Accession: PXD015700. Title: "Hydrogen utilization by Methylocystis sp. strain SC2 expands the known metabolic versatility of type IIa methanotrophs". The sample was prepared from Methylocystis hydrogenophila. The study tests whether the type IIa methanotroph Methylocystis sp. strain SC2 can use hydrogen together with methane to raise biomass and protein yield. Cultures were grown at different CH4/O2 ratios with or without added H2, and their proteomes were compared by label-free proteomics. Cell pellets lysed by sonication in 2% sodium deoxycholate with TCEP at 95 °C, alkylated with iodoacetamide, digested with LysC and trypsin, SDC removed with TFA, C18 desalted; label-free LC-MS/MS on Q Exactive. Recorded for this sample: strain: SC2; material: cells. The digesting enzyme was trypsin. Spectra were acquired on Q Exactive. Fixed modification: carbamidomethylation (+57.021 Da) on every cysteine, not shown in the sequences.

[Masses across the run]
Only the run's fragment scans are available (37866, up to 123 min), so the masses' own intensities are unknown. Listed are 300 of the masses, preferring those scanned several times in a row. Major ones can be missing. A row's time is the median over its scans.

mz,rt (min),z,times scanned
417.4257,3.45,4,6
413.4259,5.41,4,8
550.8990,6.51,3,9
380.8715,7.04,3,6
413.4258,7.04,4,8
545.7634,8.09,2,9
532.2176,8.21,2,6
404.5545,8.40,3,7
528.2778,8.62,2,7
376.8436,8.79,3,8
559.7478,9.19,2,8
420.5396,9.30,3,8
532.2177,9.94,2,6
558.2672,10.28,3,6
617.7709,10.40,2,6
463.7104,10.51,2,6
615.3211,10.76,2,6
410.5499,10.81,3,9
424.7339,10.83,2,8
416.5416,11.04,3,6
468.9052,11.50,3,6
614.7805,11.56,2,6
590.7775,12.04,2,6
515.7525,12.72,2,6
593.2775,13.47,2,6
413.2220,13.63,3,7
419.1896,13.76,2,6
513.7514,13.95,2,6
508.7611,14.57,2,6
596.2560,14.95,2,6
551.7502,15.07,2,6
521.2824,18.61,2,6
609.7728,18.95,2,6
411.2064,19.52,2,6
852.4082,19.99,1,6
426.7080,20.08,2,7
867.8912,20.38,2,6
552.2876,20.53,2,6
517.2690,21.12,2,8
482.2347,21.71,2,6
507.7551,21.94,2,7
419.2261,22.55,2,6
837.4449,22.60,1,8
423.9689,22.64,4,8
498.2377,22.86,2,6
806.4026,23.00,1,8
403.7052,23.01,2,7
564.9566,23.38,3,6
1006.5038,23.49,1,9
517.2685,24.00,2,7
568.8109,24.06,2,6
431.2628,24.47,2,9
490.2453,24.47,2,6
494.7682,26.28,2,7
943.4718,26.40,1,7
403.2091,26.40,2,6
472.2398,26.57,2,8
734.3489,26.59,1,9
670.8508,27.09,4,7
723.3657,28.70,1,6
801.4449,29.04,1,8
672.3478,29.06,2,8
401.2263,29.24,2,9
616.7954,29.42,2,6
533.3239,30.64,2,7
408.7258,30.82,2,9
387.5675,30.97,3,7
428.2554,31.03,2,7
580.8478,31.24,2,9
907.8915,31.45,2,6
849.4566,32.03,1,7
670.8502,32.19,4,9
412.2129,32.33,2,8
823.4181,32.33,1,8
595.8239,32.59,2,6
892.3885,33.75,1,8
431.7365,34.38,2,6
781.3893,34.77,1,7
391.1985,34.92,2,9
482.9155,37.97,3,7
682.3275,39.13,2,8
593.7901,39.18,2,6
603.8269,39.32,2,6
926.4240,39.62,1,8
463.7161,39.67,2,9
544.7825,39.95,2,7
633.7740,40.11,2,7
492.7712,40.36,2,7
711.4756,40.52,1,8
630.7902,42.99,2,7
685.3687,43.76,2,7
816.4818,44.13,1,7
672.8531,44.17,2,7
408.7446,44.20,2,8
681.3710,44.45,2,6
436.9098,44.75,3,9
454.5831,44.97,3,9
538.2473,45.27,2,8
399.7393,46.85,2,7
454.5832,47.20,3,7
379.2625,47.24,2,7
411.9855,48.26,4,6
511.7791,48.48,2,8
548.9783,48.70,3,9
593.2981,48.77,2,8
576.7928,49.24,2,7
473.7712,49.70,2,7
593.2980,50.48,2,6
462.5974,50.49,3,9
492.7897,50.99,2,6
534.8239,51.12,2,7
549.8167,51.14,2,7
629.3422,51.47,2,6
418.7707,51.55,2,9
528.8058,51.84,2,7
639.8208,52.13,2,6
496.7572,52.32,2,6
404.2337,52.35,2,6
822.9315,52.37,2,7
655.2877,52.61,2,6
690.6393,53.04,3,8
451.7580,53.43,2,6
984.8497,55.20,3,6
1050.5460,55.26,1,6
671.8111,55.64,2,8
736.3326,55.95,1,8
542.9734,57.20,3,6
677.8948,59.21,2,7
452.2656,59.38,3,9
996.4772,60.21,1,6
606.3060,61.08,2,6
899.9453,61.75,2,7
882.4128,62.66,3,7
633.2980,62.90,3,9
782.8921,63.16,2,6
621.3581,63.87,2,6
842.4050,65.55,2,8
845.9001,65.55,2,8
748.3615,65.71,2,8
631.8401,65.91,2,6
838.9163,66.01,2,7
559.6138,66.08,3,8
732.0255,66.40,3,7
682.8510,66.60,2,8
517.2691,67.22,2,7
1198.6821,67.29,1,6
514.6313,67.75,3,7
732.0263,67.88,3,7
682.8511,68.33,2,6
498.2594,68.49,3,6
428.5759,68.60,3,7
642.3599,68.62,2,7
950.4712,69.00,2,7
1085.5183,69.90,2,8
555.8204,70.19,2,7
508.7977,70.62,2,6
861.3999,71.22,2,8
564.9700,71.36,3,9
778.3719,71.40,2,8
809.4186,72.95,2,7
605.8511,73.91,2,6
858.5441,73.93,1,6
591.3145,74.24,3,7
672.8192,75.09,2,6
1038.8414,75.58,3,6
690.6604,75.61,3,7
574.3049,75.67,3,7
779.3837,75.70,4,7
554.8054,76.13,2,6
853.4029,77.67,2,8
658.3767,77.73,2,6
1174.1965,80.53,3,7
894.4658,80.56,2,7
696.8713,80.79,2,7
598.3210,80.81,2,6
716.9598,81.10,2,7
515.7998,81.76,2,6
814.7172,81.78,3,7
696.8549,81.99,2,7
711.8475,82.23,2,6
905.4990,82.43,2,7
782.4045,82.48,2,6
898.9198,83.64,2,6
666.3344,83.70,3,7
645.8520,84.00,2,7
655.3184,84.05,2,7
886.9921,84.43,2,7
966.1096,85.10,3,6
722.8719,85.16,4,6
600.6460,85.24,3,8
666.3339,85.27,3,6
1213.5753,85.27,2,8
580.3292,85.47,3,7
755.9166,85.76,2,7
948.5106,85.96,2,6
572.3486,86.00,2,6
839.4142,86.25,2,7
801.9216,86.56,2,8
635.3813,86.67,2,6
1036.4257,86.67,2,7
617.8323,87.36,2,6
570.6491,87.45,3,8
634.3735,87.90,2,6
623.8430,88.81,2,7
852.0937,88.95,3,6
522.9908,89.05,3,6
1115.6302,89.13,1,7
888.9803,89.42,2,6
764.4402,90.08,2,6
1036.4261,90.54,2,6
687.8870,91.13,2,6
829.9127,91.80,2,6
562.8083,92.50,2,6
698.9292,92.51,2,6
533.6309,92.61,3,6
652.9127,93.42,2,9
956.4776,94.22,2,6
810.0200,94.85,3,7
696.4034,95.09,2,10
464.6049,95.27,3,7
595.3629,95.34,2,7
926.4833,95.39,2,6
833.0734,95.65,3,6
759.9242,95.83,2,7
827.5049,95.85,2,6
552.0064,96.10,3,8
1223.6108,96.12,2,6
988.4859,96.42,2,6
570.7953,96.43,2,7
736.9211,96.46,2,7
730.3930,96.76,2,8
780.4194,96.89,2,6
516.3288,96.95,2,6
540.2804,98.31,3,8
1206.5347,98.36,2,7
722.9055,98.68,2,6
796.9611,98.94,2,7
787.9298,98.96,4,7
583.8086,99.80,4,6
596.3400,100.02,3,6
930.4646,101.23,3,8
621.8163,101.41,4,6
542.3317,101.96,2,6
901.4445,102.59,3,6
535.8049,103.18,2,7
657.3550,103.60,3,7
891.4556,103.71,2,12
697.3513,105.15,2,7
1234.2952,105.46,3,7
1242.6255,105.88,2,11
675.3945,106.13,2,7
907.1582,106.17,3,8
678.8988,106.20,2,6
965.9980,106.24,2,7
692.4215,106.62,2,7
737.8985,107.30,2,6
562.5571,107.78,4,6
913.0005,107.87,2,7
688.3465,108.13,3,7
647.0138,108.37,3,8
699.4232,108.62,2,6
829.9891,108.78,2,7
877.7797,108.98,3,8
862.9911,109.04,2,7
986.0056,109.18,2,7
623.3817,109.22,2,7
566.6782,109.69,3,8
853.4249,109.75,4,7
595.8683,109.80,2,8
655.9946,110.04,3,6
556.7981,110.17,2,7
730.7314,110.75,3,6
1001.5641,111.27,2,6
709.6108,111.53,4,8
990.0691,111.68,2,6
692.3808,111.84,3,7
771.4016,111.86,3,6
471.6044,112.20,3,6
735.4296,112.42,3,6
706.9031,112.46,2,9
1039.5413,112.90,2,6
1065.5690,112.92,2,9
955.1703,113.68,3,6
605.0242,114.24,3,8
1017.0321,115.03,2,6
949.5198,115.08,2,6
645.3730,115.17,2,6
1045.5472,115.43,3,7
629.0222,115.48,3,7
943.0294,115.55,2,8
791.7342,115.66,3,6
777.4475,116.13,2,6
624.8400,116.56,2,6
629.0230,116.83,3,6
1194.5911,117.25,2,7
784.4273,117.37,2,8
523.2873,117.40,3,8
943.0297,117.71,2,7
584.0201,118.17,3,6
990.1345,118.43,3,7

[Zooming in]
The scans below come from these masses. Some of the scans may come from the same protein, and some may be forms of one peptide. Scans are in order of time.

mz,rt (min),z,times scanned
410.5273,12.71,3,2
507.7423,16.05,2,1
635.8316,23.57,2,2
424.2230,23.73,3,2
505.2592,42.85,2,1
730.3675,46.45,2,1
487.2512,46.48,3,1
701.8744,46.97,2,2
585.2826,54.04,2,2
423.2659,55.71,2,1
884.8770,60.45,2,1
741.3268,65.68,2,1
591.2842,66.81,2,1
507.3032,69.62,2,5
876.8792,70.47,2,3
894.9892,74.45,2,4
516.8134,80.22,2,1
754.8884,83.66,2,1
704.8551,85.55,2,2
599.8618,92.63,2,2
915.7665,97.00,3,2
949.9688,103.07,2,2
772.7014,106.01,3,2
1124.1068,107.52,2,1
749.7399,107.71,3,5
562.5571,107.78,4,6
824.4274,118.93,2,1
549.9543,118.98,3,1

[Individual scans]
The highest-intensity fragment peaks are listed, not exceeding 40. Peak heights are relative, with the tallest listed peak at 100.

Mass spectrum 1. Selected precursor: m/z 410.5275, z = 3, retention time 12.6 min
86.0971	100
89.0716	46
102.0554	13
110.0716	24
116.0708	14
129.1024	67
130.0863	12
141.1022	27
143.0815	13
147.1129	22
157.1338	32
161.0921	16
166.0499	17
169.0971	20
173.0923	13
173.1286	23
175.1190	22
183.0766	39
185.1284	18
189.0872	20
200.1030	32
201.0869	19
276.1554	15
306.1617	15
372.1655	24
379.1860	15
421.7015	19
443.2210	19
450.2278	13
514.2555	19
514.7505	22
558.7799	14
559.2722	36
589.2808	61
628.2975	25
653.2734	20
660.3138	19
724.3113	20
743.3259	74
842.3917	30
Assignment: AQSTVDNAHMR
ID confidence: 99%
Protein: Inositol monophosphatase (LMG27198_16790, A0A9W6GTB8, Methylocystis echinoides)
What each peak is: 110.0716 Imm-H | 175.1190 y1 | 183.0766 b2-NH3 | 200.1030 b2 | 306.1617 y2 | 372.1655 y6++ | 421.7015 y7++ | 443.2210 y3 | 514.2555 y4 | 628.2975 y5 | 743.3259 y6 | 842.3917 y7

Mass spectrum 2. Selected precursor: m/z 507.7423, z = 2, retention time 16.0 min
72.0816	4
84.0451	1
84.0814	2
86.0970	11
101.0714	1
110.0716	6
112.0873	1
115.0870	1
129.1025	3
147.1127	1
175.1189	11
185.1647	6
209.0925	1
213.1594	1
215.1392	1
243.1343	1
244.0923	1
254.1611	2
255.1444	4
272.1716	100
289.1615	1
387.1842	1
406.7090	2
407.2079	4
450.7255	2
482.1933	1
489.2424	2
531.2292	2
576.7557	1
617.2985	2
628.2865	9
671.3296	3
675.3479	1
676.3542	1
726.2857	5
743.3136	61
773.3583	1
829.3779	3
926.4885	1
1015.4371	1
Assignment: DGAMRPDPR
ID confidence: 98%
Protein: Nitrate transporter (EHO51_13510, A0A3G8M7D6, Methylocystis rosea)
What each peak is: 112.0873 Imm-R-NH3 | 175.1189 y1 | 244.0923 b3 | 254.1611 y2-H2O | 255.1444 y2-NH3 | 272.1716 y2 | 531.2292 b5 | 628.2865 b6 | 726.2857 b7-NH3 | 743.3136 b7

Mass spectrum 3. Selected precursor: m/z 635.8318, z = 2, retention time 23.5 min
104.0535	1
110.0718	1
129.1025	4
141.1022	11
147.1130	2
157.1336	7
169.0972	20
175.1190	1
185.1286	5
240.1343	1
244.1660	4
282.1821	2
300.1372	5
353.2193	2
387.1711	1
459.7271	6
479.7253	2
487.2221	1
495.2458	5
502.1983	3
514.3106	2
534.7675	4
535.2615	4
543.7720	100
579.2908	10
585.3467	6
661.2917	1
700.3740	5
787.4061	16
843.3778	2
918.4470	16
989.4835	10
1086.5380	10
Assignment: LAPAMSDANRPK
ID confidence: 99%
Protein: Putative NADH dehydrogenase/NAD(P)H nitroreductase F7D13_00370 (F7D13_00370, A0ABX6EDK3, Methylocystis rosea)
What each peak is: 104.0535 Imm-M | 129.1025 y1-H2O | 141.1022 int(AP-CO) | 147.1130 y1 | 157.1336 a2 | 169.0972 int(AP) | 185.1286 b2 | 240.1343 int(APA) | 244.1660 y2 | 282.1821 b3 | 300.1372 int(PAM) | 353.2193 b4 | 387.1711 int(PAMS) | 459.7271 y8++ | 495.2458 y9++ | 502.1983 int(PAMSD) | 514.3106 y4 | 534.7675 y10-H2O++ | 535.2615 y10-NH3++ | 543.7720 y10++ | 579.2908 y11++ | 585.3467 y5 | 700.3740 y6 | 787.4061 y7 | 918.4470 y8 | 989.4835 y9 | 1086.5380 y10

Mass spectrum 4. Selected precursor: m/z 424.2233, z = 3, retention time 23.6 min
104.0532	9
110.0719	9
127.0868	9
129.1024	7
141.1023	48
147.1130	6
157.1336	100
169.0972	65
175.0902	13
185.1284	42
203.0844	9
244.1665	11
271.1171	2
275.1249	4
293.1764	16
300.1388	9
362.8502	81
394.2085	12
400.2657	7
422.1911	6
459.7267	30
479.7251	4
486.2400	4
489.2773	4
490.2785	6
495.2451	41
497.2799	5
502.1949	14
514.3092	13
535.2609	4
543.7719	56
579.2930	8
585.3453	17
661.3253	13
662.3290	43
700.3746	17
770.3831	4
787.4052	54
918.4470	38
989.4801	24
The same neutral mass as scan 3, at another charge and at about the same time. The peaks in common include scan 3's y6, y7, y8, y8++, y9, y9++, y10++ and y11++.
Assignment: LAPAMSDANRPK
ID confidence: 99%
Protein: Putative NADH dehydrogenase/NAD(P)H nitroreductase F7D13_00370 (F7D13_00370, A0ABX6EDK3, Methylocystis rosea)
What each peak is: 104.0532 Imm-M | 129.1024 y1-H2O | 141.1023 int(AP-CO) | 147.1130 y1 | 157.1336 a2 | 169.0972 int(AP) | 175.0902 int(AM-CO) | 185.1284 b2 | 203.0844 int(AM) | 244.1665 y2 | 293.1764 y5++ | 300.1388 int(PAM) | 362.8502 y10+++ | 394.2085 y7++ | 400.2657 y3 | 459.7267 y8++ | 486.2400 y9-H2O++ | 495.2451 y9++ | 497.2799 y4-NH3 | 502.1949 int(PAMSD) | 514.3092 y4 | 535.2609 y10-NH3++ | 543.7719 y10++ | 579.2930 y11++ | 585.3453 y5 | 700.3746 y6 | 770.3831 y7-NH3 | 787.4052 y7 | 918.4470 y8 | 989.4801 y9

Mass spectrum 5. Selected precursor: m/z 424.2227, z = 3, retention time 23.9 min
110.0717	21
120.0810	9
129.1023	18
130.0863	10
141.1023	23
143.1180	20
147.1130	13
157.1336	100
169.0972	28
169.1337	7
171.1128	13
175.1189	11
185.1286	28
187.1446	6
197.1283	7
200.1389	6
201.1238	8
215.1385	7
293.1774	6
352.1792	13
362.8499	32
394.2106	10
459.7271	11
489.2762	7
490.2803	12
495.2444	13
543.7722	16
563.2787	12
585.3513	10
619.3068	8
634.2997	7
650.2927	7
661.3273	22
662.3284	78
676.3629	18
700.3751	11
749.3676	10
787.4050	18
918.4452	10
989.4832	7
Same precursor as scan 4 and at about the same time. Shared peaks include that scan's y7, y7++, y8, y8++, y9, y9++, y10++ and y10+++.
Assignment: LAPAMSDANRPK
ID confidence: 99%
Protein: Putative NADH dehydrogenase/NAD(P)H nitroreductase F7D13_00370 (F7D13_00370, A0ABX6EDK3, Methylocystis rosea)
What each peak is: 129.1023 y1-H2O | 130.0863 y1-NH3 | 147.1130 y1 | 157.1336 a2 | 185.1286 b2 | 293.1774 y5++ | 362.8499 y10+++ | 394.2106 y7++ | 459.7271 y8++ | 495.2444 y9++ | 543.7722 y10++ | 585.3513 y5 | 700.3751 y6 | 787.4050 y7 | 918.4452 y8 | 989.4832 y9

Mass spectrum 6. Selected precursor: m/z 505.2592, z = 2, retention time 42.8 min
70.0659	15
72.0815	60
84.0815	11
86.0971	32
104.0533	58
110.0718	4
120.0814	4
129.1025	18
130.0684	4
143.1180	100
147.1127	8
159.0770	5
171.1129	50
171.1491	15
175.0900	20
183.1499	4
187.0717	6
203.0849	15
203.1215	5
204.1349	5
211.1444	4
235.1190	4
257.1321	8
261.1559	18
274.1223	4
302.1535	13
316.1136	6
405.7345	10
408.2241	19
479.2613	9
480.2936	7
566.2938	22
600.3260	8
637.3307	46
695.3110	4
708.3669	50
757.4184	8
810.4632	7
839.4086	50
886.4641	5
Assignment: AVMAASAFGGK
ID confidence: 99%
Protein: DUF853 family protein (F7D13_04640, A0ABX6EMJ0, Methylocystis rosea)
What each peak is: 72.0815 Imm-V | 84.0815 Imm-K-NH3 | 104.0533 Imm-M | 120.0814 Imm-F | 129.1025 y1-H2O | 143.1180 a2 | 147.1127 y1 | 159.0770 int(AS) | 171.1129 b2 | 175.0900 int(MA-CO) | 203.0849 int(MA) | 204.1349 y2 | 261.1559 y3 | 274.1223 int(MAA) | 302.1535 b3 | 408.2241 y4 | 479.2613 y5 | 566.2938 y6 | 637.3307 y7 | 708.3669 y8 | 839.4086 y9

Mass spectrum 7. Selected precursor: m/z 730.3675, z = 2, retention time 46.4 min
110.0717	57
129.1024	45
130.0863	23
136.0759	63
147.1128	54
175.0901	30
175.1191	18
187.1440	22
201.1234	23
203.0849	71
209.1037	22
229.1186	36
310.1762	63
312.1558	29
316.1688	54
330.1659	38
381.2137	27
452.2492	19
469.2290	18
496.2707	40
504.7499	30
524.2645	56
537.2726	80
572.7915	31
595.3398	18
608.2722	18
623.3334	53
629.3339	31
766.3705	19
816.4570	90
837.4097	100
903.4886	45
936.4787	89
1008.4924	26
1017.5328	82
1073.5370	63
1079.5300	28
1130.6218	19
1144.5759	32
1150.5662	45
Assignment: AMLAHVAENAAAYK
ID confidence: 99%
Protein: DUF853 family protein (F7D13_04640, A0ABX6EMJ0, Methylocystis rosea)
What each peak is: 110.0717 Imm-H | 129.1024 y1-H2O | 130.0863 y1-NH3 | 136.0759 Imm-Y | 147.1128 y1 | 175.0901 a2 | 203.0849 b2 | 209.1037 int(AH) | 310.1762 y2 | 316.1688 b3 | 381.2137 y3 | 452.2492 y4 | 469.2290 b9++ | 496.2707 a5 | 504.7499 b10++ | 524.2645 b5 | 537.2726 y10++ | 572.7915 y11++ | 595.3398 a6 | 623.3334 b6 | 629.3339 y12++ | 766.3705 y7 | 837.4097 y8 | 936.4787 y9 | 1008.4924 b10 | 1073.5370 y10 | 1079.5300 b11 | 1144.5759 y11 | 1150.5662 b12

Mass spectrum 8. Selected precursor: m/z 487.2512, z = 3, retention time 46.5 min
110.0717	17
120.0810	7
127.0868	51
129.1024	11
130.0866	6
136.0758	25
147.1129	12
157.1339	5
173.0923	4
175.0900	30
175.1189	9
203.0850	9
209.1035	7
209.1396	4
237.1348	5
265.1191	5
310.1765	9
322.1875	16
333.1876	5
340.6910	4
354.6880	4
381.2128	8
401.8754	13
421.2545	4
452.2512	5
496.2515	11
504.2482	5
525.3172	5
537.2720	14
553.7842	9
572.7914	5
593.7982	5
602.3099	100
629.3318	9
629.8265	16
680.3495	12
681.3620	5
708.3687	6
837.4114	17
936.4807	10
The same neutral mass as scan 7, at another charge and at about the same time. Recurring here: that scan's y2, y3, y4, y8, y9, y10++, y11++ and y12++.
Assignment: AMLAHVAENAAAYK
ID confidence: 98%
Protein: DUF853 family protein (F7D13_04640, A0ABX6EMJ0, Methylocystis rosea)
What each peak is: 110.0717 Imm-H | 129.1024 y1-H2O | 130.0866 y1-NH3 | 136.0758 Imm-Y | 147.1129 y1 | 175.0900 a2 | 203.0850 b2 | 310.1765 y2 | 322.1875 int(LAH) | 381.2128 y3 | 421.2545 int(LAHV) | 452.2512 y4 | 537.2720 y10++ | 572.7914 y11++ | 629.3318 y12++ | 837.4114 y8 | 936.4807 y9

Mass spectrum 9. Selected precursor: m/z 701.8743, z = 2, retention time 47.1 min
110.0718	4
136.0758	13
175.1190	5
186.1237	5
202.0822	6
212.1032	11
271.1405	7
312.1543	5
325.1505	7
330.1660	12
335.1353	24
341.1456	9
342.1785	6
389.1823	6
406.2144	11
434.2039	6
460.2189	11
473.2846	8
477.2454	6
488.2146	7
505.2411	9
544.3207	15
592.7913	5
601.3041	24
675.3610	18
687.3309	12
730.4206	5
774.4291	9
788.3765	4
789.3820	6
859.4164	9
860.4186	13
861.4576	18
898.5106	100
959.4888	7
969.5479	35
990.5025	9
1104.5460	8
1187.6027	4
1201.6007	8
Assignment: YGNVAPASVGAIQR
ID confidence: 90%
Protein: DUF853 family protein (F7D13_04640, A0ABX6EMJ0, Methylocystis rosea)
What each peak is: 136.0758 Imm-Y | 175.1190 y1 | 271.1405 int(GNV) | 335.1353 b3 | 342.1785 int(GNVA) | 434.2039 b4 | 477.2454 a5 | 488.2146 b5-NH3 | 505.2411 b5 | 544.3207 y5 | 730.4206 y7 | 898.5106 y9 | 969.5479 y10

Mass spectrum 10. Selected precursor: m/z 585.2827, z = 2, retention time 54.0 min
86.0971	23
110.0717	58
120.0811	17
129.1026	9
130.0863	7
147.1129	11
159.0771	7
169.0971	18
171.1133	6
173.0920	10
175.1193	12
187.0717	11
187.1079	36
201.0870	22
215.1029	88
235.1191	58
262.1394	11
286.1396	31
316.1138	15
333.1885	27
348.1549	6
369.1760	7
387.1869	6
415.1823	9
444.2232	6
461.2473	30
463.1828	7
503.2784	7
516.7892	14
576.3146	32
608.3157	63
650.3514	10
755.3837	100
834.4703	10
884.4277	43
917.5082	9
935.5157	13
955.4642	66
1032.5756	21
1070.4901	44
Assignment: VDAEFFQGTR
ID confidence: 99%
Protein: Putative NADH dehydrogenase/NAD(P)H nitroreductase F7D13_00370 (F7D13_00370, A0ABX6EDK3, Methylocystis rosea)
What each peak is: 120.0811 Imm-F | 159.0771 int(GT) | 173.0920 int(AE-CO) | 175.1193 y1 | 187.0717 int(DA) | 187.1079 a2 | 201.0870 int(AE) | 215.1029 b2 | 286.1396 b3 | 316.1138 int(DAE) | 333.1885 y3 | 348.1549 int(AEF) | 387.1869 a4 | 415.1823 b4 | 444.2232 y4-NH3 | 461.2473 y4 | 463.1828 int(DAEF) | 608.3157 y5 | 755.3837 y6 | 884.4277 y7 | 955.4642 y8 | 1070.4901 y9
Probably mixed in: HPTAIFAGLDK (2+, m/z 585.32): 147.1129 y1 | 235.1191 b2 | 262.1394 y2 | 650.3514 y6 | 834.4703 y8 | 935.5157 y9 | 1032.5756 y10

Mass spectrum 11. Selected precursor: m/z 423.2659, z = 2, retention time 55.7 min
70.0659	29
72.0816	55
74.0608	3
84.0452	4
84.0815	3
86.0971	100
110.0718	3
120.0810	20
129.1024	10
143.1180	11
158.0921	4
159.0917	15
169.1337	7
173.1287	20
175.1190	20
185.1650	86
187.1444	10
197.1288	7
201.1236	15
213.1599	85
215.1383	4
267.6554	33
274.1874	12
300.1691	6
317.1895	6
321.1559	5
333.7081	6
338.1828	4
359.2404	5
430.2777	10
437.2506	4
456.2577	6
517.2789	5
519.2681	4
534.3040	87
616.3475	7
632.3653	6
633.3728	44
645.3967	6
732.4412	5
Assignment: IVVPYVR
ID confidence: 55%
Could also be: IVPVYVR (confidence 20%)
What each peak is, assuming the first: 70.0659 Imm-P | 72.0816 Imm-V | 86.0971 Imm-L/I | 158.0921 y1-NH3 | 169.1337 int(VP-CO) | 175.1190 y1 | 185.1650 a2 | 197.1288 int(VP) | 213.1599 b2 | 267.6554 y4++ | 274.1874 y2 | 317.1895 y5++ | 437.2506 y3 | 517.2789 y4-NH3 | 534.3040 y4 | 616.3475 y5-NH3 | 633.3728 y5 | 732.4412 y6

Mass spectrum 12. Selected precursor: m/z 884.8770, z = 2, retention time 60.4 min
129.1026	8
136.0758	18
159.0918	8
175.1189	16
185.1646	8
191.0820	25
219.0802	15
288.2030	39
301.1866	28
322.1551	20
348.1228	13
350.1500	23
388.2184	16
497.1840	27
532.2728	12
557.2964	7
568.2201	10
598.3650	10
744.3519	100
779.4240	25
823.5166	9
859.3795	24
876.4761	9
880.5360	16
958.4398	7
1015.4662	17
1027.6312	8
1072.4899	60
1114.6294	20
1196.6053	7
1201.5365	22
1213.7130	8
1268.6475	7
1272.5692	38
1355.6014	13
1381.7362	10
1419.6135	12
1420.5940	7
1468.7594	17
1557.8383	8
Assignment: YWM(ox)AEGGVDPDEDLR
ID confidence: 99%
Protein: Nitrate transporter (EHO51_13510, A0A3G8M7D6, Methylocystis rosea)
What each peak is: 136.0758 Imm-Y | 159.0918 Imm-W | 175.1189 y1 | 219.0802 int(M(ox)A) | 288.2030 y2 | 322.1551 a2 | 348.1228 int(M(ox)AE) | 350.1500 b2 | 497.1840 b3 | 532.2728 y4 | 568.2201 b4 | 744.3519 y6 | 859.3795 y7 | 958.4398 y8 | 1015.4662 y9 | 1072.4899 y10 | 1201.5365 y11 | 1272.5692 y12 | 1355.6014 y13-CH4SO | 1419.6135 y13

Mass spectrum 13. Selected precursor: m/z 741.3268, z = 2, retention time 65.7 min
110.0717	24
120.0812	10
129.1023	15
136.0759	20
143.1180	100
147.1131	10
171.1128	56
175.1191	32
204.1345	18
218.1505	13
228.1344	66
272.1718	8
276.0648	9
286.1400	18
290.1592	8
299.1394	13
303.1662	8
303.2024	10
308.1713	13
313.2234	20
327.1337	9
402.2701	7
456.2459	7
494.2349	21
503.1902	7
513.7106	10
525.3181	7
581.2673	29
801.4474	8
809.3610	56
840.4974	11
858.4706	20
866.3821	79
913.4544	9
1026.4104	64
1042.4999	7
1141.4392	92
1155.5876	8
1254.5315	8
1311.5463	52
Assignment: AVGLDCGPMSGFDR
ID confidence: 99%
Protein: Putative NADH dehydrogenase/NAD(P)H nitroreductase F7D13_00370 (F7D13_00370, A0ABX6EDK3, Methylocystis rosea)
What each peak is: 120.0812 Imm-F | 143.1180 a2 | 171.1128 b2 | 175.1191 y1 | 228.1344 b3 | 276.0648 int(DC) | 286.1400 int(GLD) | 456.2459 b5 | 494.2349 y4 | 513.7106 y9++ | 581.2673 y5 | 809.3610 y7 | 866.3821 y8 | 1026.4104 y9 | 1141.4392 y10 | 1254.5315 y11 | 1311.5463 y12

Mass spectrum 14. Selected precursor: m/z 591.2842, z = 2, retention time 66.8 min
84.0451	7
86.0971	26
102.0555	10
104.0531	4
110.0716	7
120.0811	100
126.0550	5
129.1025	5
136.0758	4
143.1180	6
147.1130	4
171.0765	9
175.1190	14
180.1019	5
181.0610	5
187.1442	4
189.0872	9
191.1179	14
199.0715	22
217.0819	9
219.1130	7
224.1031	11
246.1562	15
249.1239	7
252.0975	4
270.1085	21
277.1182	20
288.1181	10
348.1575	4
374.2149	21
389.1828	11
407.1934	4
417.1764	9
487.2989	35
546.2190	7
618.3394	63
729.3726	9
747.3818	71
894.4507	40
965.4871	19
Assignment: ESAFEMLQAR
ID confidence: 99%
Protein: DUF853 family protein (F7D13_04640, A0ABX6EMJ0, Methylocystis rosea)
What each peak is: 84.0451 Imm-E-H2O | 86.0971 Imm-L/I | 102.0555 a1 | 104.0531 Imm-M | 120.0811 Imm-F | 175.1190 y1 | 189.0872 a2 | 191.1179 int(AF-CO) | 199.0715 b2-H2O | 217.0819 b2 | 219.1130 int(AF) | 246.1562 y2 | 249.1239 int(FE-CO) | 270.1085 b3-H2O | 277.1182 int(FE) | 288.1181 b3 | 348.1575 int(AFE) | 374.2149 y3 | 417.1764 b4-H2O | 487.2989 y4 | 546.2190 b5-H2O | 618.3394 y5 | 729.3726 y6-H2O | 747.3818 y6 | 894.4507 y7 | 965.4871 y8

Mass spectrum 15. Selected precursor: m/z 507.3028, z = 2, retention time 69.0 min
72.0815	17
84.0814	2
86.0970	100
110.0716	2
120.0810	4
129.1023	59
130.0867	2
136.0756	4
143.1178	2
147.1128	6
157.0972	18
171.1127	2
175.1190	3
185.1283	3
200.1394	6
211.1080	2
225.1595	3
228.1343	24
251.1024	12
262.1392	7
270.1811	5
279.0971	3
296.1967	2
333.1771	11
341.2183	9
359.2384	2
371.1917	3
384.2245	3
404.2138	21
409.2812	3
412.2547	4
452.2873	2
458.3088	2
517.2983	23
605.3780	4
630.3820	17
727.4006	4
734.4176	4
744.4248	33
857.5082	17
Assignment: GVINILAADK
ID confidence: 99%
Protein: a variant or close relative of DUF853 family protein (F7D13_04640, A0ABX6EMJ0, Methylocystis rosea)
What each peak is: 72.0815 Imm-V | 84.0814 Imm-K-NH3 | 86.0970 Imm-L/I | 129.1023 a2 | 130.0867 y1-NH3 | 147.1128 y1 | 157.0972 b2 | 185.1283 int(LA) | 200.1394 int(IN-CO) | 228.1343 int(IN) | 262.1392 y2 | 270.1811 b3 | 333.1771 y3 | 341.2183 int(INI) | 371.1917 int(LAAD) | 384.2245 b4 | 404.2138 y4 | 412.2547 int(NILA) | 517.2983 y5 | 630.3820 y6 | 727.4006 y7-NH3 | 744.4248 y7 | 857.5082 y8

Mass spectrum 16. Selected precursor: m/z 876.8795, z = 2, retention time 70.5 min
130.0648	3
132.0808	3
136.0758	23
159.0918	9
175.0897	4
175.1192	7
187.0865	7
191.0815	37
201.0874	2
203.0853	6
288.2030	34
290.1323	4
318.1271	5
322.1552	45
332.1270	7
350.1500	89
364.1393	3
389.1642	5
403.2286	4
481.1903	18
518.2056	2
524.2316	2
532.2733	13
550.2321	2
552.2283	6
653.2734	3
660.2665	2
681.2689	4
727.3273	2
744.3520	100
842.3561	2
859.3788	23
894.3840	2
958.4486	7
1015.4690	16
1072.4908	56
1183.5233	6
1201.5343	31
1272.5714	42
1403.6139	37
Compared with scan 12, this peptide measures about 15.99 Da lighter. The peaks in common include that scan's y4, y6, y7, y8, y9, y10, y11 and y12. Shifted by that mass: that scan's b3 to 481.1903, b4 to 552.2283, y13 to 1403.6139.
Assignment: YWMAEGGVDPDEDLR
ID confidence: 99%
Protein: Nitrate transporter (EHO51_13510, A0A3G8M7D6, Methylocystis rosea)
What each peak is: 136.0758 Imm-Y | 159.0918 Imm-W | 175.0897 int(MA-CO) | 175.1192 y1 | 201.0874 int(AE) | 203.0853 int(MA) | 288.2030 y2 | 290.1323 int(WM-CO) | 318.1271 int(WM) | 322.1552 a2 | 332.1270 int(MAE) | 350.1500 b2 | 389.1642 int(WMA) | 403.2286 y3 | 481.1903 b3 | 518.2056 int(WMAE) | 524.2316 a4 | 532.2733 y4 | 552.2283 b4 | 653.2734 a5 | 681.2689 b5 | 727.3273 y6-NH3 | 744.3520 y6 | 842.3561 y7-NH3 | 859.3788 y7 | 894.3840 b8 | 958.4486 y8 | 1015.4690 y9 | 1072.4908 y10 | 1183.5233 y11-H2O | 1201.5343 y11 | 1272.5714 y12 | 1403.6139 y13

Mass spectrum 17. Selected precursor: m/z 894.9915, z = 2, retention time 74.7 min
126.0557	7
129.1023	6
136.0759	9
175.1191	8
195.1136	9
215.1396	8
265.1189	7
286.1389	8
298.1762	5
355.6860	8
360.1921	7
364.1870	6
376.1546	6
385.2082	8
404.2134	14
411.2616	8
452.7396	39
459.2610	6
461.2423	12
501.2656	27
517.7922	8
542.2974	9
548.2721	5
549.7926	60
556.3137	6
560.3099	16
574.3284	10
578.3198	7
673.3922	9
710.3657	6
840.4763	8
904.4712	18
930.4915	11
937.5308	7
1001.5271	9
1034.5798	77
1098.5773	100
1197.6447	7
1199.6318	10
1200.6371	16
Assignment: unidentified

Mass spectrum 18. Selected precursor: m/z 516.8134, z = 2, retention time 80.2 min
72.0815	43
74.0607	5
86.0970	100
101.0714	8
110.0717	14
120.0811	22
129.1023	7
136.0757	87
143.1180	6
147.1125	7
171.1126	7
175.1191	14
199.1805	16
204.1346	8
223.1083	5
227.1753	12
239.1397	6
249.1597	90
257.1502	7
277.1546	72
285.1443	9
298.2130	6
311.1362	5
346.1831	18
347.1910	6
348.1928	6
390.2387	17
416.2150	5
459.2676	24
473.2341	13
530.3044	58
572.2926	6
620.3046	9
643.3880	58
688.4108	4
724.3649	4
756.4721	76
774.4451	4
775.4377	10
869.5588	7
Assignment: YLLLALGNR
ID confidence: 99%
Protein: DUF853 family protein (F7D13_04640, A0ABX6EMJ0, Methylocystis rosea)
What each peak is: 86.0970 Imm-L/I | 136.0757 Imm-Y | 143.1180 int(LG-CO) | 171.1126 int(LG) | 175.1191 y1 | 199.1805 int(LL-CO) | 227.1753 int(LL) | 249.1597 a2 | 277.1546 b2 | 298.2130 int(LLA) | 346.1831 y3 | 390.2387 b3 | 459.2676 y4 | 530.3044 y5 | 643.3880 y6 | 756.4721 y7 | 869.5588 y8

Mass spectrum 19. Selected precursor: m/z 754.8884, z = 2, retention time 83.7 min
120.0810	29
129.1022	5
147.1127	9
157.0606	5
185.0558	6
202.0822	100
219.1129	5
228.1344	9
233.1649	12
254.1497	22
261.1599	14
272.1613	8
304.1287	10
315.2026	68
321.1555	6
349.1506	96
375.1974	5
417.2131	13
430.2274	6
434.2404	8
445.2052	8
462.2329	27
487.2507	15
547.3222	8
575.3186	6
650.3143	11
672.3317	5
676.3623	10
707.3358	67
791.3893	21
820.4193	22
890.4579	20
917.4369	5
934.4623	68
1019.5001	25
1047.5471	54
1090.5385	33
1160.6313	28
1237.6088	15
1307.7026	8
Assignment: SNFLINIGYGDPAK
ID confidence: 99%
Protein: a variant or close relative of Putative NADH dehydrogenase/NAD(P)H nitroreductase F7D13_00370 (F7D13_00370, A0ABX6EDK3, Methylocystis rosea)
What each peak is: 120.0810 Imm-F | 129.1022 y1-H2O | 147.1127 y1 | 185.0558 b2-NH3 | 202.0822 b2 | 228.1344 int(IN) | 233.1649 int(FL-CO) | 261.1599 int(FL) | 315.2026 y3 | 321.1555 a3 | 349.1506 b3 | 430.2274 y4 | 434.2404 a4 | 445.2052 b4-NH3 | 462.2329 b4 | 487.2507 y5 | 547.3222 a5 | 575.3186 b5 | 650.3143 y6 | 672.3317 b6-NH3 | 707.3358 y7 | 820.4193 y8 | 917.4369 y9-NH3 | 934.4623 y9 | 1047.5471 y10 | 1160.6313 y11 | 1307.7026 y12

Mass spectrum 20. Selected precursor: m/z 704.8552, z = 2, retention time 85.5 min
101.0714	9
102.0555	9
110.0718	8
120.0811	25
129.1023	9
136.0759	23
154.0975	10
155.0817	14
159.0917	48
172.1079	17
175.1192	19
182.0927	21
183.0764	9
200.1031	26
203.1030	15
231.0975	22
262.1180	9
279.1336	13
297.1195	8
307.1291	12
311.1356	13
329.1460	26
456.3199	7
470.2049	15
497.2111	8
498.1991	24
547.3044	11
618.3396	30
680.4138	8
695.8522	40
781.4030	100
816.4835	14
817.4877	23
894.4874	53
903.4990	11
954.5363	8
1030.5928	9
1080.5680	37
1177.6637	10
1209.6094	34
Assignment: QAEWIYAQMLR
ID confidence: 99%
Protein: Nitrate transporter (EHO51_13510, A0A3G8M7D6, Methylocystis rosea)
What each peak is: 101.0714 a1 | 102.0555 Imm-E | 136.0759 Imm-Y | 159.0917 Imm-W | 172.1079 a2 | 175.1192 y1 | 182.0927 b2-H2O | 183.0764 b2-NH3 | 200.1031 b2 | 311.1356 b3-H2O | 329.1460 b3 | 497.2111 b4-H2O | 498.1991 b4-NH3 | 547.3044 y4 | 618.3396 y5 | 695.8522 p-H2O++ | 781.4030 y6 | 894.4874 y7 | 1080.5680 y8 | 1209.6094 y9

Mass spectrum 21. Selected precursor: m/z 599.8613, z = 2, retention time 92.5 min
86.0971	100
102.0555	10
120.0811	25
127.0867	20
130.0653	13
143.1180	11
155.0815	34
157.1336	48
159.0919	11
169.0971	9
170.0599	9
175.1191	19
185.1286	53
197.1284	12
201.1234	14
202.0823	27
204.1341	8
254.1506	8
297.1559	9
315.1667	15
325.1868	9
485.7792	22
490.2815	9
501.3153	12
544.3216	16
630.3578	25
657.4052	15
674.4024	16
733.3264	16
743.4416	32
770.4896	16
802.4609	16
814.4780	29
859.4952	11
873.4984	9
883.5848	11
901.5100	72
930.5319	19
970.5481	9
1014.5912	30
Assignment: ALLSAIEQVVR
ID confidence: 99%
Protein: DUF853 family protein (F7D13_04640, A0ABX6EMJ0, Methylocystis rosea)
What each peak is: 86.0971 Imm-L/I | 102.0555 Imm-E | 157.1336 a2 | 175.1191 y1 | 185.1286 b2 | 201.1234 int(LS) | 501.3153 y4 | 630.3578 y5 | 743.4416 y6 | 814.4780 y7 | 901.5100 y8 | 1014.5912 y9
Probably mixed in: LDPAQALAMIR (2+, m/z 599.83): 490.2815 y4 | 674.4024 y6 | 802.4609 y7 | 873.4984 y8 | 970.5481 y9

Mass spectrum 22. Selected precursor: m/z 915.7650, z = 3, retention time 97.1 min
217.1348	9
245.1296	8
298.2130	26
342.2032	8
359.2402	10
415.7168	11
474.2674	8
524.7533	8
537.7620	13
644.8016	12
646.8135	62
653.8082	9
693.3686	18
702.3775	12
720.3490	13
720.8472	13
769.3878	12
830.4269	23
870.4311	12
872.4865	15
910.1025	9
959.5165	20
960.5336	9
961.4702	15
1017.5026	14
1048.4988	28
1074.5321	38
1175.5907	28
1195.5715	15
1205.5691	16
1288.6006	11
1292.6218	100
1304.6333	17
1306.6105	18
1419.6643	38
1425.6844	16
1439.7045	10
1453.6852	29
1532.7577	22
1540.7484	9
Assignment: AEGREP(ox)LTFGMTFPFSMHNYQLR
ID confidence: 99%
Protein: Nitrate transporter (EHO51_13510, A0A3G8M7D6, Methylocystis rosea)
What each peak is: 217.1348 int(FP-CO) | 245.1296 int(FP) | 415.7168 y6++ | 524.7533 y8++ | 537.7620 b10++ | 644.8016 b12-H2O++ | 646.8135 y10++ | 653.8082 b12++ | 693.3686 y5 | 720.3490 y11++ | 720.8472 y11++ isotope | 769.3878 b7 | 830.4269 y6 | 870.4311 b8 | 910.1025 p-NH3+++ | 961.4702 y7 | 1017.5026 b9 | 1048.4988 y8 | 1074.5321 b10 | 1195.5715 y9 | 1205.5691 b11 | 1288.6006 b12-H2O | 1292.6218 y10 | 1306.6105 b12 | 1425.6844 a13 | 1439.7045 y11 | 1453.6852 b13 | 1540.7484 y12

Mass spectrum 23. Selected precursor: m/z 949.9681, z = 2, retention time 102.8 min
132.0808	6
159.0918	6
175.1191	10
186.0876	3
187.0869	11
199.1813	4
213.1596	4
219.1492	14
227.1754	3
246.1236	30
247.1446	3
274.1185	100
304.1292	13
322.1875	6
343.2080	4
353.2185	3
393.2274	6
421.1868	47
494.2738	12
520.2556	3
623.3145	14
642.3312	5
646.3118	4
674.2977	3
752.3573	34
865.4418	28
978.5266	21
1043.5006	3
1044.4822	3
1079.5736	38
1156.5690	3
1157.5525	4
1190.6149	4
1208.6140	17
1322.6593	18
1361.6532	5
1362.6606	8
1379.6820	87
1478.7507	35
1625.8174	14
Assignment: SWFVGNQ(deam)TLIEETAFR
ID confidence: 98%
Protein: Putative NADH dehydrogenase/NAD(P)H nitroreductase F7D13_00370 (F7D13_00370, A0ABX6EDK3, Methylocystis rosea)
What each peak is: 159.0918 Imm-W | 175.1191 y1 | 199.1813 int(LI-CO) | 219.1492 int(FV-CO) | 227.1754 int(LI) | 246.1236 a2 | 247.1446 int(FV) | 274.1185 b2 | 322.1875 y2 | 393.2274 y3 | 421.1868 b3 | 494.2738 y4 | 520.2556 b4 | 623.3145 y5 | 674.2977 b6-NH3 | 752.3573 y6 | 865.4418 y7 | 978.5266 y8 | 1079.5736 y9 | 1190.6149 y10-H2O | 1208.6140 y10 | 1322.6593 y11 | 1362.6606 y12-NH3 | 1379.6820 y12 | 1478.7507 y13 | 1625.8174 y14

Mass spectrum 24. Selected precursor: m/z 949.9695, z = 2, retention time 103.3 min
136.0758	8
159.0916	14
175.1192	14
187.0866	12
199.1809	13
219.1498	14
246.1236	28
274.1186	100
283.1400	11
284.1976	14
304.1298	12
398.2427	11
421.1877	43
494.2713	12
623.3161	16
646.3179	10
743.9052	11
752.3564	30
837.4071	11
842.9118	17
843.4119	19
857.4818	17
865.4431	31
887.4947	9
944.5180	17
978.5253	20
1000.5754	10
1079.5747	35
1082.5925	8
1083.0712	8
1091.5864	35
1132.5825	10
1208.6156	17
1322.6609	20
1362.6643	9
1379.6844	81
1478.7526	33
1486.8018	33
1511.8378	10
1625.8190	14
Same precursor as scan 23. Recurring here: that scan's y7, y8, y9, y10, y11, y12, y13 and y14.
Assignment: SWFVGNQ(deam)TLIEETAFR
ID confidence: 98%
Protein: Putative NADH dehydrogenase/NAD(P)H nitroreductase F7D13_00370 (F7D13_00370, A0ABX6EDK3, Methylocystis rosea)
What each peak is: 159.0916 Imm-W | 175.1192 y1 | 246.1236 a2 | 274.1186 b2 | 421.1877 b3 | 494.2713 y4 | 623.3161 y5 | 752.3564 y6 | 865.4431 y7 | 978.5253 y8 | 1079.5747 y9 | 1208.6156 y10 | 1322.6609 y11 | 1362.6643 y12-NH3 | 1379.6844 y12 | 1478.7526 y13 | 1625.8190 y14

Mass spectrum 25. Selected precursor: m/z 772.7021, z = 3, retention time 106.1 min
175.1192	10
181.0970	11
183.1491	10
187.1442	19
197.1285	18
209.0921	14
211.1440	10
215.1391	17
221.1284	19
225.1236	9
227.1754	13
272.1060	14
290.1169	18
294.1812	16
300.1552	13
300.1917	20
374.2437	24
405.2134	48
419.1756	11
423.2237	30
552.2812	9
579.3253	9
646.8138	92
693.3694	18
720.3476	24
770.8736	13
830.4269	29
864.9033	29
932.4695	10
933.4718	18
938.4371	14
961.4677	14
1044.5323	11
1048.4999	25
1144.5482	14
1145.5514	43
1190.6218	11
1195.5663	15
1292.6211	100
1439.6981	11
Compared with scan 22, the neutral mass is about 429.19 Da lighter. The peaks in common include that scan's y6, y7, y8, y9, y10, y10++, y11 and y11++.
Assignment: EPLTFGMTFPFSMHNYQLR
ID confidence: 99%
Protein: Nitrate transporter (EHO51_13510, A0A3G8M7D6, Methylocystis rosea)
What each peak is: 175.1192 y1 | 183.1491 int(PL-CO) | 187.1442 int(LT-CO) | 197.1285 int(LT-H2O) | 209.0921 b2-H2O | 211.1440 int(PL) | 215.1391 int(LT) | 272.1060 int(GMT-H2O) | 290.1169 int(GMT) | 405.2134 int(YQL) | 423.2237 b4-H2O | 579.3253 y4 | 646.8138 y10++ | 693.3694 y5 | 720.3476 y11++ | 770.8736 y12++ | 830.4269 y6 | 864.9033 y14++ | 938.4371 y15++ | 961.4677 y7 | 1048.4999 y8 | 1195.5663 y9 | 1292.6211 y10 | 1439.6981 y11

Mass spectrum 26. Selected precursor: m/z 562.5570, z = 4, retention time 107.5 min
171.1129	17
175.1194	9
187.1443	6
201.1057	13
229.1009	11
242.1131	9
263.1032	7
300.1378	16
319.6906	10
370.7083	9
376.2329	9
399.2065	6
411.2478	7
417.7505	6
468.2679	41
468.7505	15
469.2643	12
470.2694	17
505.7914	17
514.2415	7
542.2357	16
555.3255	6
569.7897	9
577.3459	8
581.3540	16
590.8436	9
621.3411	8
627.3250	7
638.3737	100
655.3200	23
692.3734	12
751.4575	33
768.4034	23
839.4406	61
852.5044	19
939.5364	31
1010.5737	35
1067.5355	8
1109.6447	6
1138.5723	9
Assignment: FDAAHLLAPMAVASTLGLGHVR
ID confidence: 99%
Protein: Nitrate transporter (EHO51_13510, A0A3G8M7D6, Methylocystis rosea)
What each peak is: 171.1129 int(AV) | 175.1194 y1 | 201.1057 int(PM-CO) | 229.1009 int(PM) | 263.1032 b2 | 300.1378 int(APM) | 319.6906 y6++ | 376.2329 y7++ | 399.2065 int(PMAV) | 411.2478 y3 | 417.7505 y8-H2O++ | 468.2679 y4 | 468.7505 b9++ | 470.2694 y9++ | 505.7914 y10++ | 514.2415 a5 | 542.2357 b5 | 555.3255 y11++ | 569.7897 b11++ | 581.3540 y5 | 590.8436 y12++ | 621.3411 y6-NH3 | 627.3250 a6 | 638.3737 y6 | 655.3200 b6 | 751.4575 y7 | 768.4034 b7 | 839.4406 b8 | 852.5044 y8 | 939.5364 y9 | 1010.5737 y10 | 1067.5355 b10 | 1109.6447 y11 | 1138.5723 b11

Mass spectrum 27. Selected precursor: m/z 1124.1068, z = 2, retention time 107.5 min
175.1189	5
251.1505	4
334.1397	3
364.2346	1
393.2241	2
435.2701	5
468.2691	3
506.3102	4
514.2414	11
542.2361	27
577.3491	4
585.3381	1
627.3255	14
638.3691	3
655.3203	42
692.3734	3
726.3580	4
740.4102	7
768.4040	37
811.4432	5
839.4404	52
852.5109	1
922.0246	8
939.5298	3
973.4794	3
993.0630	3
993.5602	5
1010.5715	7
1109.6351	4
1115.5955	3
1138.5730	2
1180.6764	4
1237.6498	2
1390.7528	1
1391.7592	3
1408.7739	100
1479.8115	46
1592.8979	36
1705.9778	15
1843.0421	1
Same neutral mass as scan 26, in a different charge state and at about the same time. Shared peaks include that scan's b11, y1, y4, y6, y8, y9, y10 and y11.
Assignment: FDAAHLLAPMAVASTLGLGHVR
ID confidence: 99%
Protein: Nitrate transporter (EHO51_13510, A0A3G8M7D6, Methylocystis rosea)
What each peak is: 175.1189 y1 | 251.1505 int(HL) | 334.1397 b3 | 364.2346 int(HLL) | 393.2241 int(AAHL) | 435.2701 int(AHLL) | 468.2691 y4 | 514.2414 a5 | 542.2361 b5 | 627.3255 a6 | 638.3691 y6 | 655.3203 b6 | 740.4102 y15++ | 768.4040 b7 | 811.4432 a8 | 839.4404 b8 | 852.5109 y8 | 922.0246 y18++ | 939.5298 y9 | 993.0630 y20++ | 993.5602 y10-NH3 | 1010.5715 y10 | 1109.6351 y11 | 1115.5955 p-NH3++ | 1138.5730 b11 | 1180.6764 y12 | 1237.6498 b12 | 1390.7528 y14-H2O | 1391.7592 y14-NH3 | 1408.7739 y14 | 1479.8115 y15 | 1592.8979 y16 | 1705.9778 y17 | 1843.0421 y18

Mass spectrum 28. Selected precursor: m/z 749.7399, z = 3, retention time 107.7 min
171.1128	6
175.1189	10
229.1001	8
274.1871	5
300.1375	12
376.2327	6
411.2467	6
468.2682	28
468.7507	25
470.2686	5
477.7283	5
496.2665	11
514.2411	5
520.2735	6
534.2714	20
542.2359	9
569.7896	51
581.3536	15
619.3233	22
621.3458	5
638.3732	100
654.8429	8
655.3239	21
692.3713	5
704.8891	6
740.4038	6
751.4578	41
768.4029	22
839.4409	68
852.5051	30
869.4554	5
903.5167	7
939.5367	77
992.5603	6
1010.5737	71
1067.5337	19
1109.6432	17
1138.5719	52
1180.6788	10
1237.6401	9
The same neutral mass as scan 26, at another charge and at about the same time. Recurring here: that scan's y6, y7, y7++, y8, y9, y9++, y10 and y11.
Assignment: FDAAHLLAPMAVASTLGLGHVR
ID confidence: 99%
Protein: Nitrate transporter (EHO51_13510, A0A3G8M7D6, Methylocystis rosea)
What each peak is: 171.1128 int(AV) | 175.1189 y1 | 229.1001 int(PM) | 274.1871 y2 | 300.1375 int(APM) | 376.2327 y7++ | 411.2467 y3 | 468.2682 y4 | 468.7507 b9++ | 470.2686 y9++ | 514.2411 a5 | 534.2714 b10++ | 542.2359 b5 | 569.7896 b11++ | 581.3536 y5 | 619.3233 b12++ | 621.3458 y6-NH3 | 638.3732 y6 | 654.8429 b13++ | 655.3239 b6 | 704.8891 y14++ | 740.4038 y15++ | 751.4578 y7 | 768.4029 b7 | 839.4409 b8 | 852.5051 y8 | 939.5367 y9 | 992.5603 y10-H2O | 1010.5737 y10 | 1067.5337 b10 | 1109.6432 y11 | 1138.5719 b11 | 1180.6788 y12 | 1237.6401 b12

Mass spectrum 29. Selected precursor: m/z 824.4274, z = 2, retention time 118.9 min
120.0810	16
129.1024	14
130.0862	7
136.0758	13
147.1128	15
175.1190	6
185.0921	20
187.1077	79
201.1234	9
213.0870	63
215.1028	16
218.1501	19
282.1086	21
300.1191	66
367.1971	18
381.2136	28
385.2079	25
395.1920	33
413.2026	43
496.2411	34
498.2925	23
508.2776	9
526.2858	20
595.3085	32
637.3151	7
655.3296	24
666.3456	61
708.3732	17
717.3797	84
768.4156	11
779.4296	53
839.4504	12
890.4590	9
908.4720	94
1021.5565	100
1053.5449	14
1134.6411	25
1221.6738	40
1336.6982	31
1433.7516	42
Assignment: DVPDSLLELAVDYAK
ID confidence: 99%
Protein: Putative NADH dehydrogenase/NAD(P)H nitroreductase F7D13_00370 (F7D13_00370, A0ABX6EDK3, Methylocystis rosea)
What each peak is: 129.1024 y1-H2O | 130.0862 y1-NH3 | 136.0758 Imm-Y | 147.1128 y1 | 185.0921 int(PD-CO) | 187.1077 a2 | 201.1234 y2-NH3 | 213.0870 int(PD) | 215.1028 b2 | 218.1501 y2 | 282.1086 int(PDS-H2O) | 300.1191 int(PDS) | 381.2136 y3 | 413.2026 int(PDSL) | 496.2411 y4 | 526.2858 int(PDSLL) | 595.3085 y5 | 655.3296 int(PDSLLE) | 666.3456 y6 | 708.3732 y13-H2O++ | 717.3797 y13++ | 779.4296 y7 | 890.4590 y8-H2O | 908.4720 y8 | 1021.5565 y9 | 1053.5449 b10 | 1134.6411 y10 | 1221.6738 y11 | 1336.6982 y12 | 1433.7516 y13

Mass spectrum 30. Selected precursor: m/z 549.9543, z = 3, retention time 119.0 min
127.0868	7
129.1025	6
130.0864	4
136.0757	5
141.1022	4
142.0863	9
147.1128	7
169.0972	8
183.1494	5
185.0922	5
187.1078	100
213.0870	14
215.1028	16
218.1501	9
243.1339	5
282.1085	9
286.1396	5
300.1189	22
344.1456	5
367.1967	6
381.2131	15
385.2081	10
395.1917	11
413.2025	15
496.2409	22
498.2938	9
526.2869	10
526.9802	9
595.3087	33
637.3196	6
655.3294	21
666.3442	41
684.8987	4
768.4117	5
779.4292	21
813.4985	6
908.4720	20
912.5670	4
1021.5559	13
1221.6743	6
The same neutral mass as scan 29, at another charge and at about the same time. Recurring here: scan 29's y3, y4, y5, y6, y7, y8, y9 and y11.
Assignment: DVPDSLLELAVDYAK
ID confidence: 99%
Protein: Putative NADH dehydrogenase/NAD(P)H nitroreductase F7D13_00370 (F7D13_00370, A0ABX6EDK3, Methylocystis rosea)
What each peak is: 129.1025 y1-H2O | 130.0864 y1-NH3 | 136.0757 Imm-Y | 147.1128 y1 | 185.0922 int(PD-CO) | 187.1078 a2 | 213.0870 int(PD) | 215.1028 b2 | 218.1501 y2 | 243.1339 int(LE) | 282.1085 int(PDS-H2O) | 286.1396 int(AVD) | 300.1189 int(PDS) | 381.2131 y3 | 413.2025 int(PDSL) | 496.2409 y4 | 526.2869 int(PDSLL) | 595.3087 y5 | 655.3294 int(PDSLLE) | 666.3442 y6 | 779.4292 y7 | 908.4720 y8 | 1021.5559 y9 | 1221.6743 y11

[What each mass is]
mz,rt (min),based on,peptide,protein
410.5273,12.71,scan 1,AQSTVDNAHMR,Inositol monophosphatase (A0A9W6GTB8)
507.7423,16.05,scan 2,DGAMRPDPR,Nitrate transporter (A0A3G8M7D6)
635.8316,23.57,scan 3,LAPAMSDANRPK,Putative NADH dehydrogenase/NAD(P)H nitroreductase F7D13_00370 (A0ABX6EDK3)
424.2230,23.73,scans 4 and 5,LAPAMSDANRPK,Putative NADH dehydrogenase/NAD(P)H nitroreductase F7D13_00370 (A0ABX6EDK3)
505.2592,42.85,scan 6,AVMAASAFGGK,DUF853 family protein (A0ABX6EMJ0)
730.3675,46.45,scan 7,AMLAHVAENAAAYK,DUF853 family protein (A0ABX6EMJ0)
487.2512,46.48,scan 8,AMLAHVAENAAAYK,DUF853 family protein (A0ABX6EMJ0)
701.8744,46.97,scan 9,YGNVAPASVGAIQR,DUF853 family protein (A0ABX6EMJ0)
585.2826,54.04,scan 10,VDAEFFQGTR,Putative NADH dehydrogenase/NAD(P)H nitroreductase F7D13_00370 (A0ABX6EDK3)
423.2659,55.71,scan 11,IVVPYVR (uncertain),-
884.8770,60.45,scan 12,YWM(ox)AEGGVDPDEDLR,Nitrate transporter (A0A3G8M7D6)
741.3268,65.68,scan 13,AVGLDCGPMSGFDR,Putative NADH dehydrogenase/NAD(P)H nitroreductase F7D13_00370 (A0ABX6EDK3)
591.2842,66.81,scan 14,ESAFEMLQAR,DUF853 family protein (A0ABX6EMJ0)
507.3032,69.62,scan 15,GVINILAADK,a variant or close relative of DUF853 family protein (A0ABX6EMJ0)
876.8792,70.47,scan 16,YWMAEGGVDPDEDLR,Nitrate transporter (A0A3G8M7D6)
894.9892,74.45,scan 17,unlabelled,-
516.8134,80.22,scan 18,YLLLALGNR,DUF853 family protein (A0ABX6EMJ0)
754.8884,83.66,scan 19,SNFLINIGYGDPAK,a variant or close relative of Putative NADH dehydrogenase/NAD(P)H nitroreductase F7D13_00370 (A0ABX6EDK3)
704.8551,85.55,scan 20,QAEWIYAQMLR,Nitrate transporter (A0A3G8M7D6)
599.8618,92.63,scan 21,ALLSAIEQVVR,DUF853 family protein (A0ABX6EMJ0)
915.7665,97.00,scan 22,AEGREP(ox)LTFGMTFPFSMHNYQLR,Nitrate transporter (A0A3G8M7D6)
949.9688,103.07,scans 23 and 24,SWFVGNQ(deam)TLIEETAFR,Putative NADH dehydrogenase/NAD(P)H nitroreductase F7D13_00370 (A0ABX6EDK3)
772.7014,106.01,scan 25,EPLTFGMTFPFSMHNYQLR,Nitrate transporter (A0A3G8M7D6)
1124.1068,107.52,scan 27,FDAAHLLAPMAVASTLGLGHVR,Nitrate transporter (A0A3G8M7D6)
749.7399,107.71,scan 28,FDAAHLLAPMAVASTLGLGHVR,Nitrate transporter (A0A3G8M7D6)
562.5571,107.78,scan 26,FDAAHLLAPMAVASTLGLGHVR,Nitrate transporter (A0A3G8M7D6)
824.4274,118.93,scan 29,DVPDSLLELAVDYAK,Putative NADH dehydrogenase/NAD(P)H nitroreductase F7D13_00370 (A0ABX6EDK3)
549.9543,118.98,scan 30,DVPDSLLELAVDYAK,Putative NADH dehydrogenase/NAD(P)H nitroreductase F7D13_00370 (A0ABX6EDK3)

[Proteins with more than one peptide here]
- Scans 2, 12, 16, 20, 22, 25, 26, 27 and 28: 6 peptides of Nitrate transporter (EHO51_13510, A0A3G8M7D6, Methylocystis rosea). These scans cover residues 56-77, 128-165 and 301-320 of its 382 residues.
- Scans 3, 4, 5, 10, 13, 19, 23, 24, 29 and 30: 6 peptides of Putative NADH dehydrogenase/NAD(P)H nitroreductase F7D13_00370 (F7D13_00370, A0ABX6EDK3, Methylocystis rosea) or of its close relatives.
- Scans 6, 7, 8, 9, 14, 15, 18 and 21: 7 peptides of DUF853 family protein (F7D13_04640, A0ABX6EMJ0, Methylocystis rosea) or of its close relatives.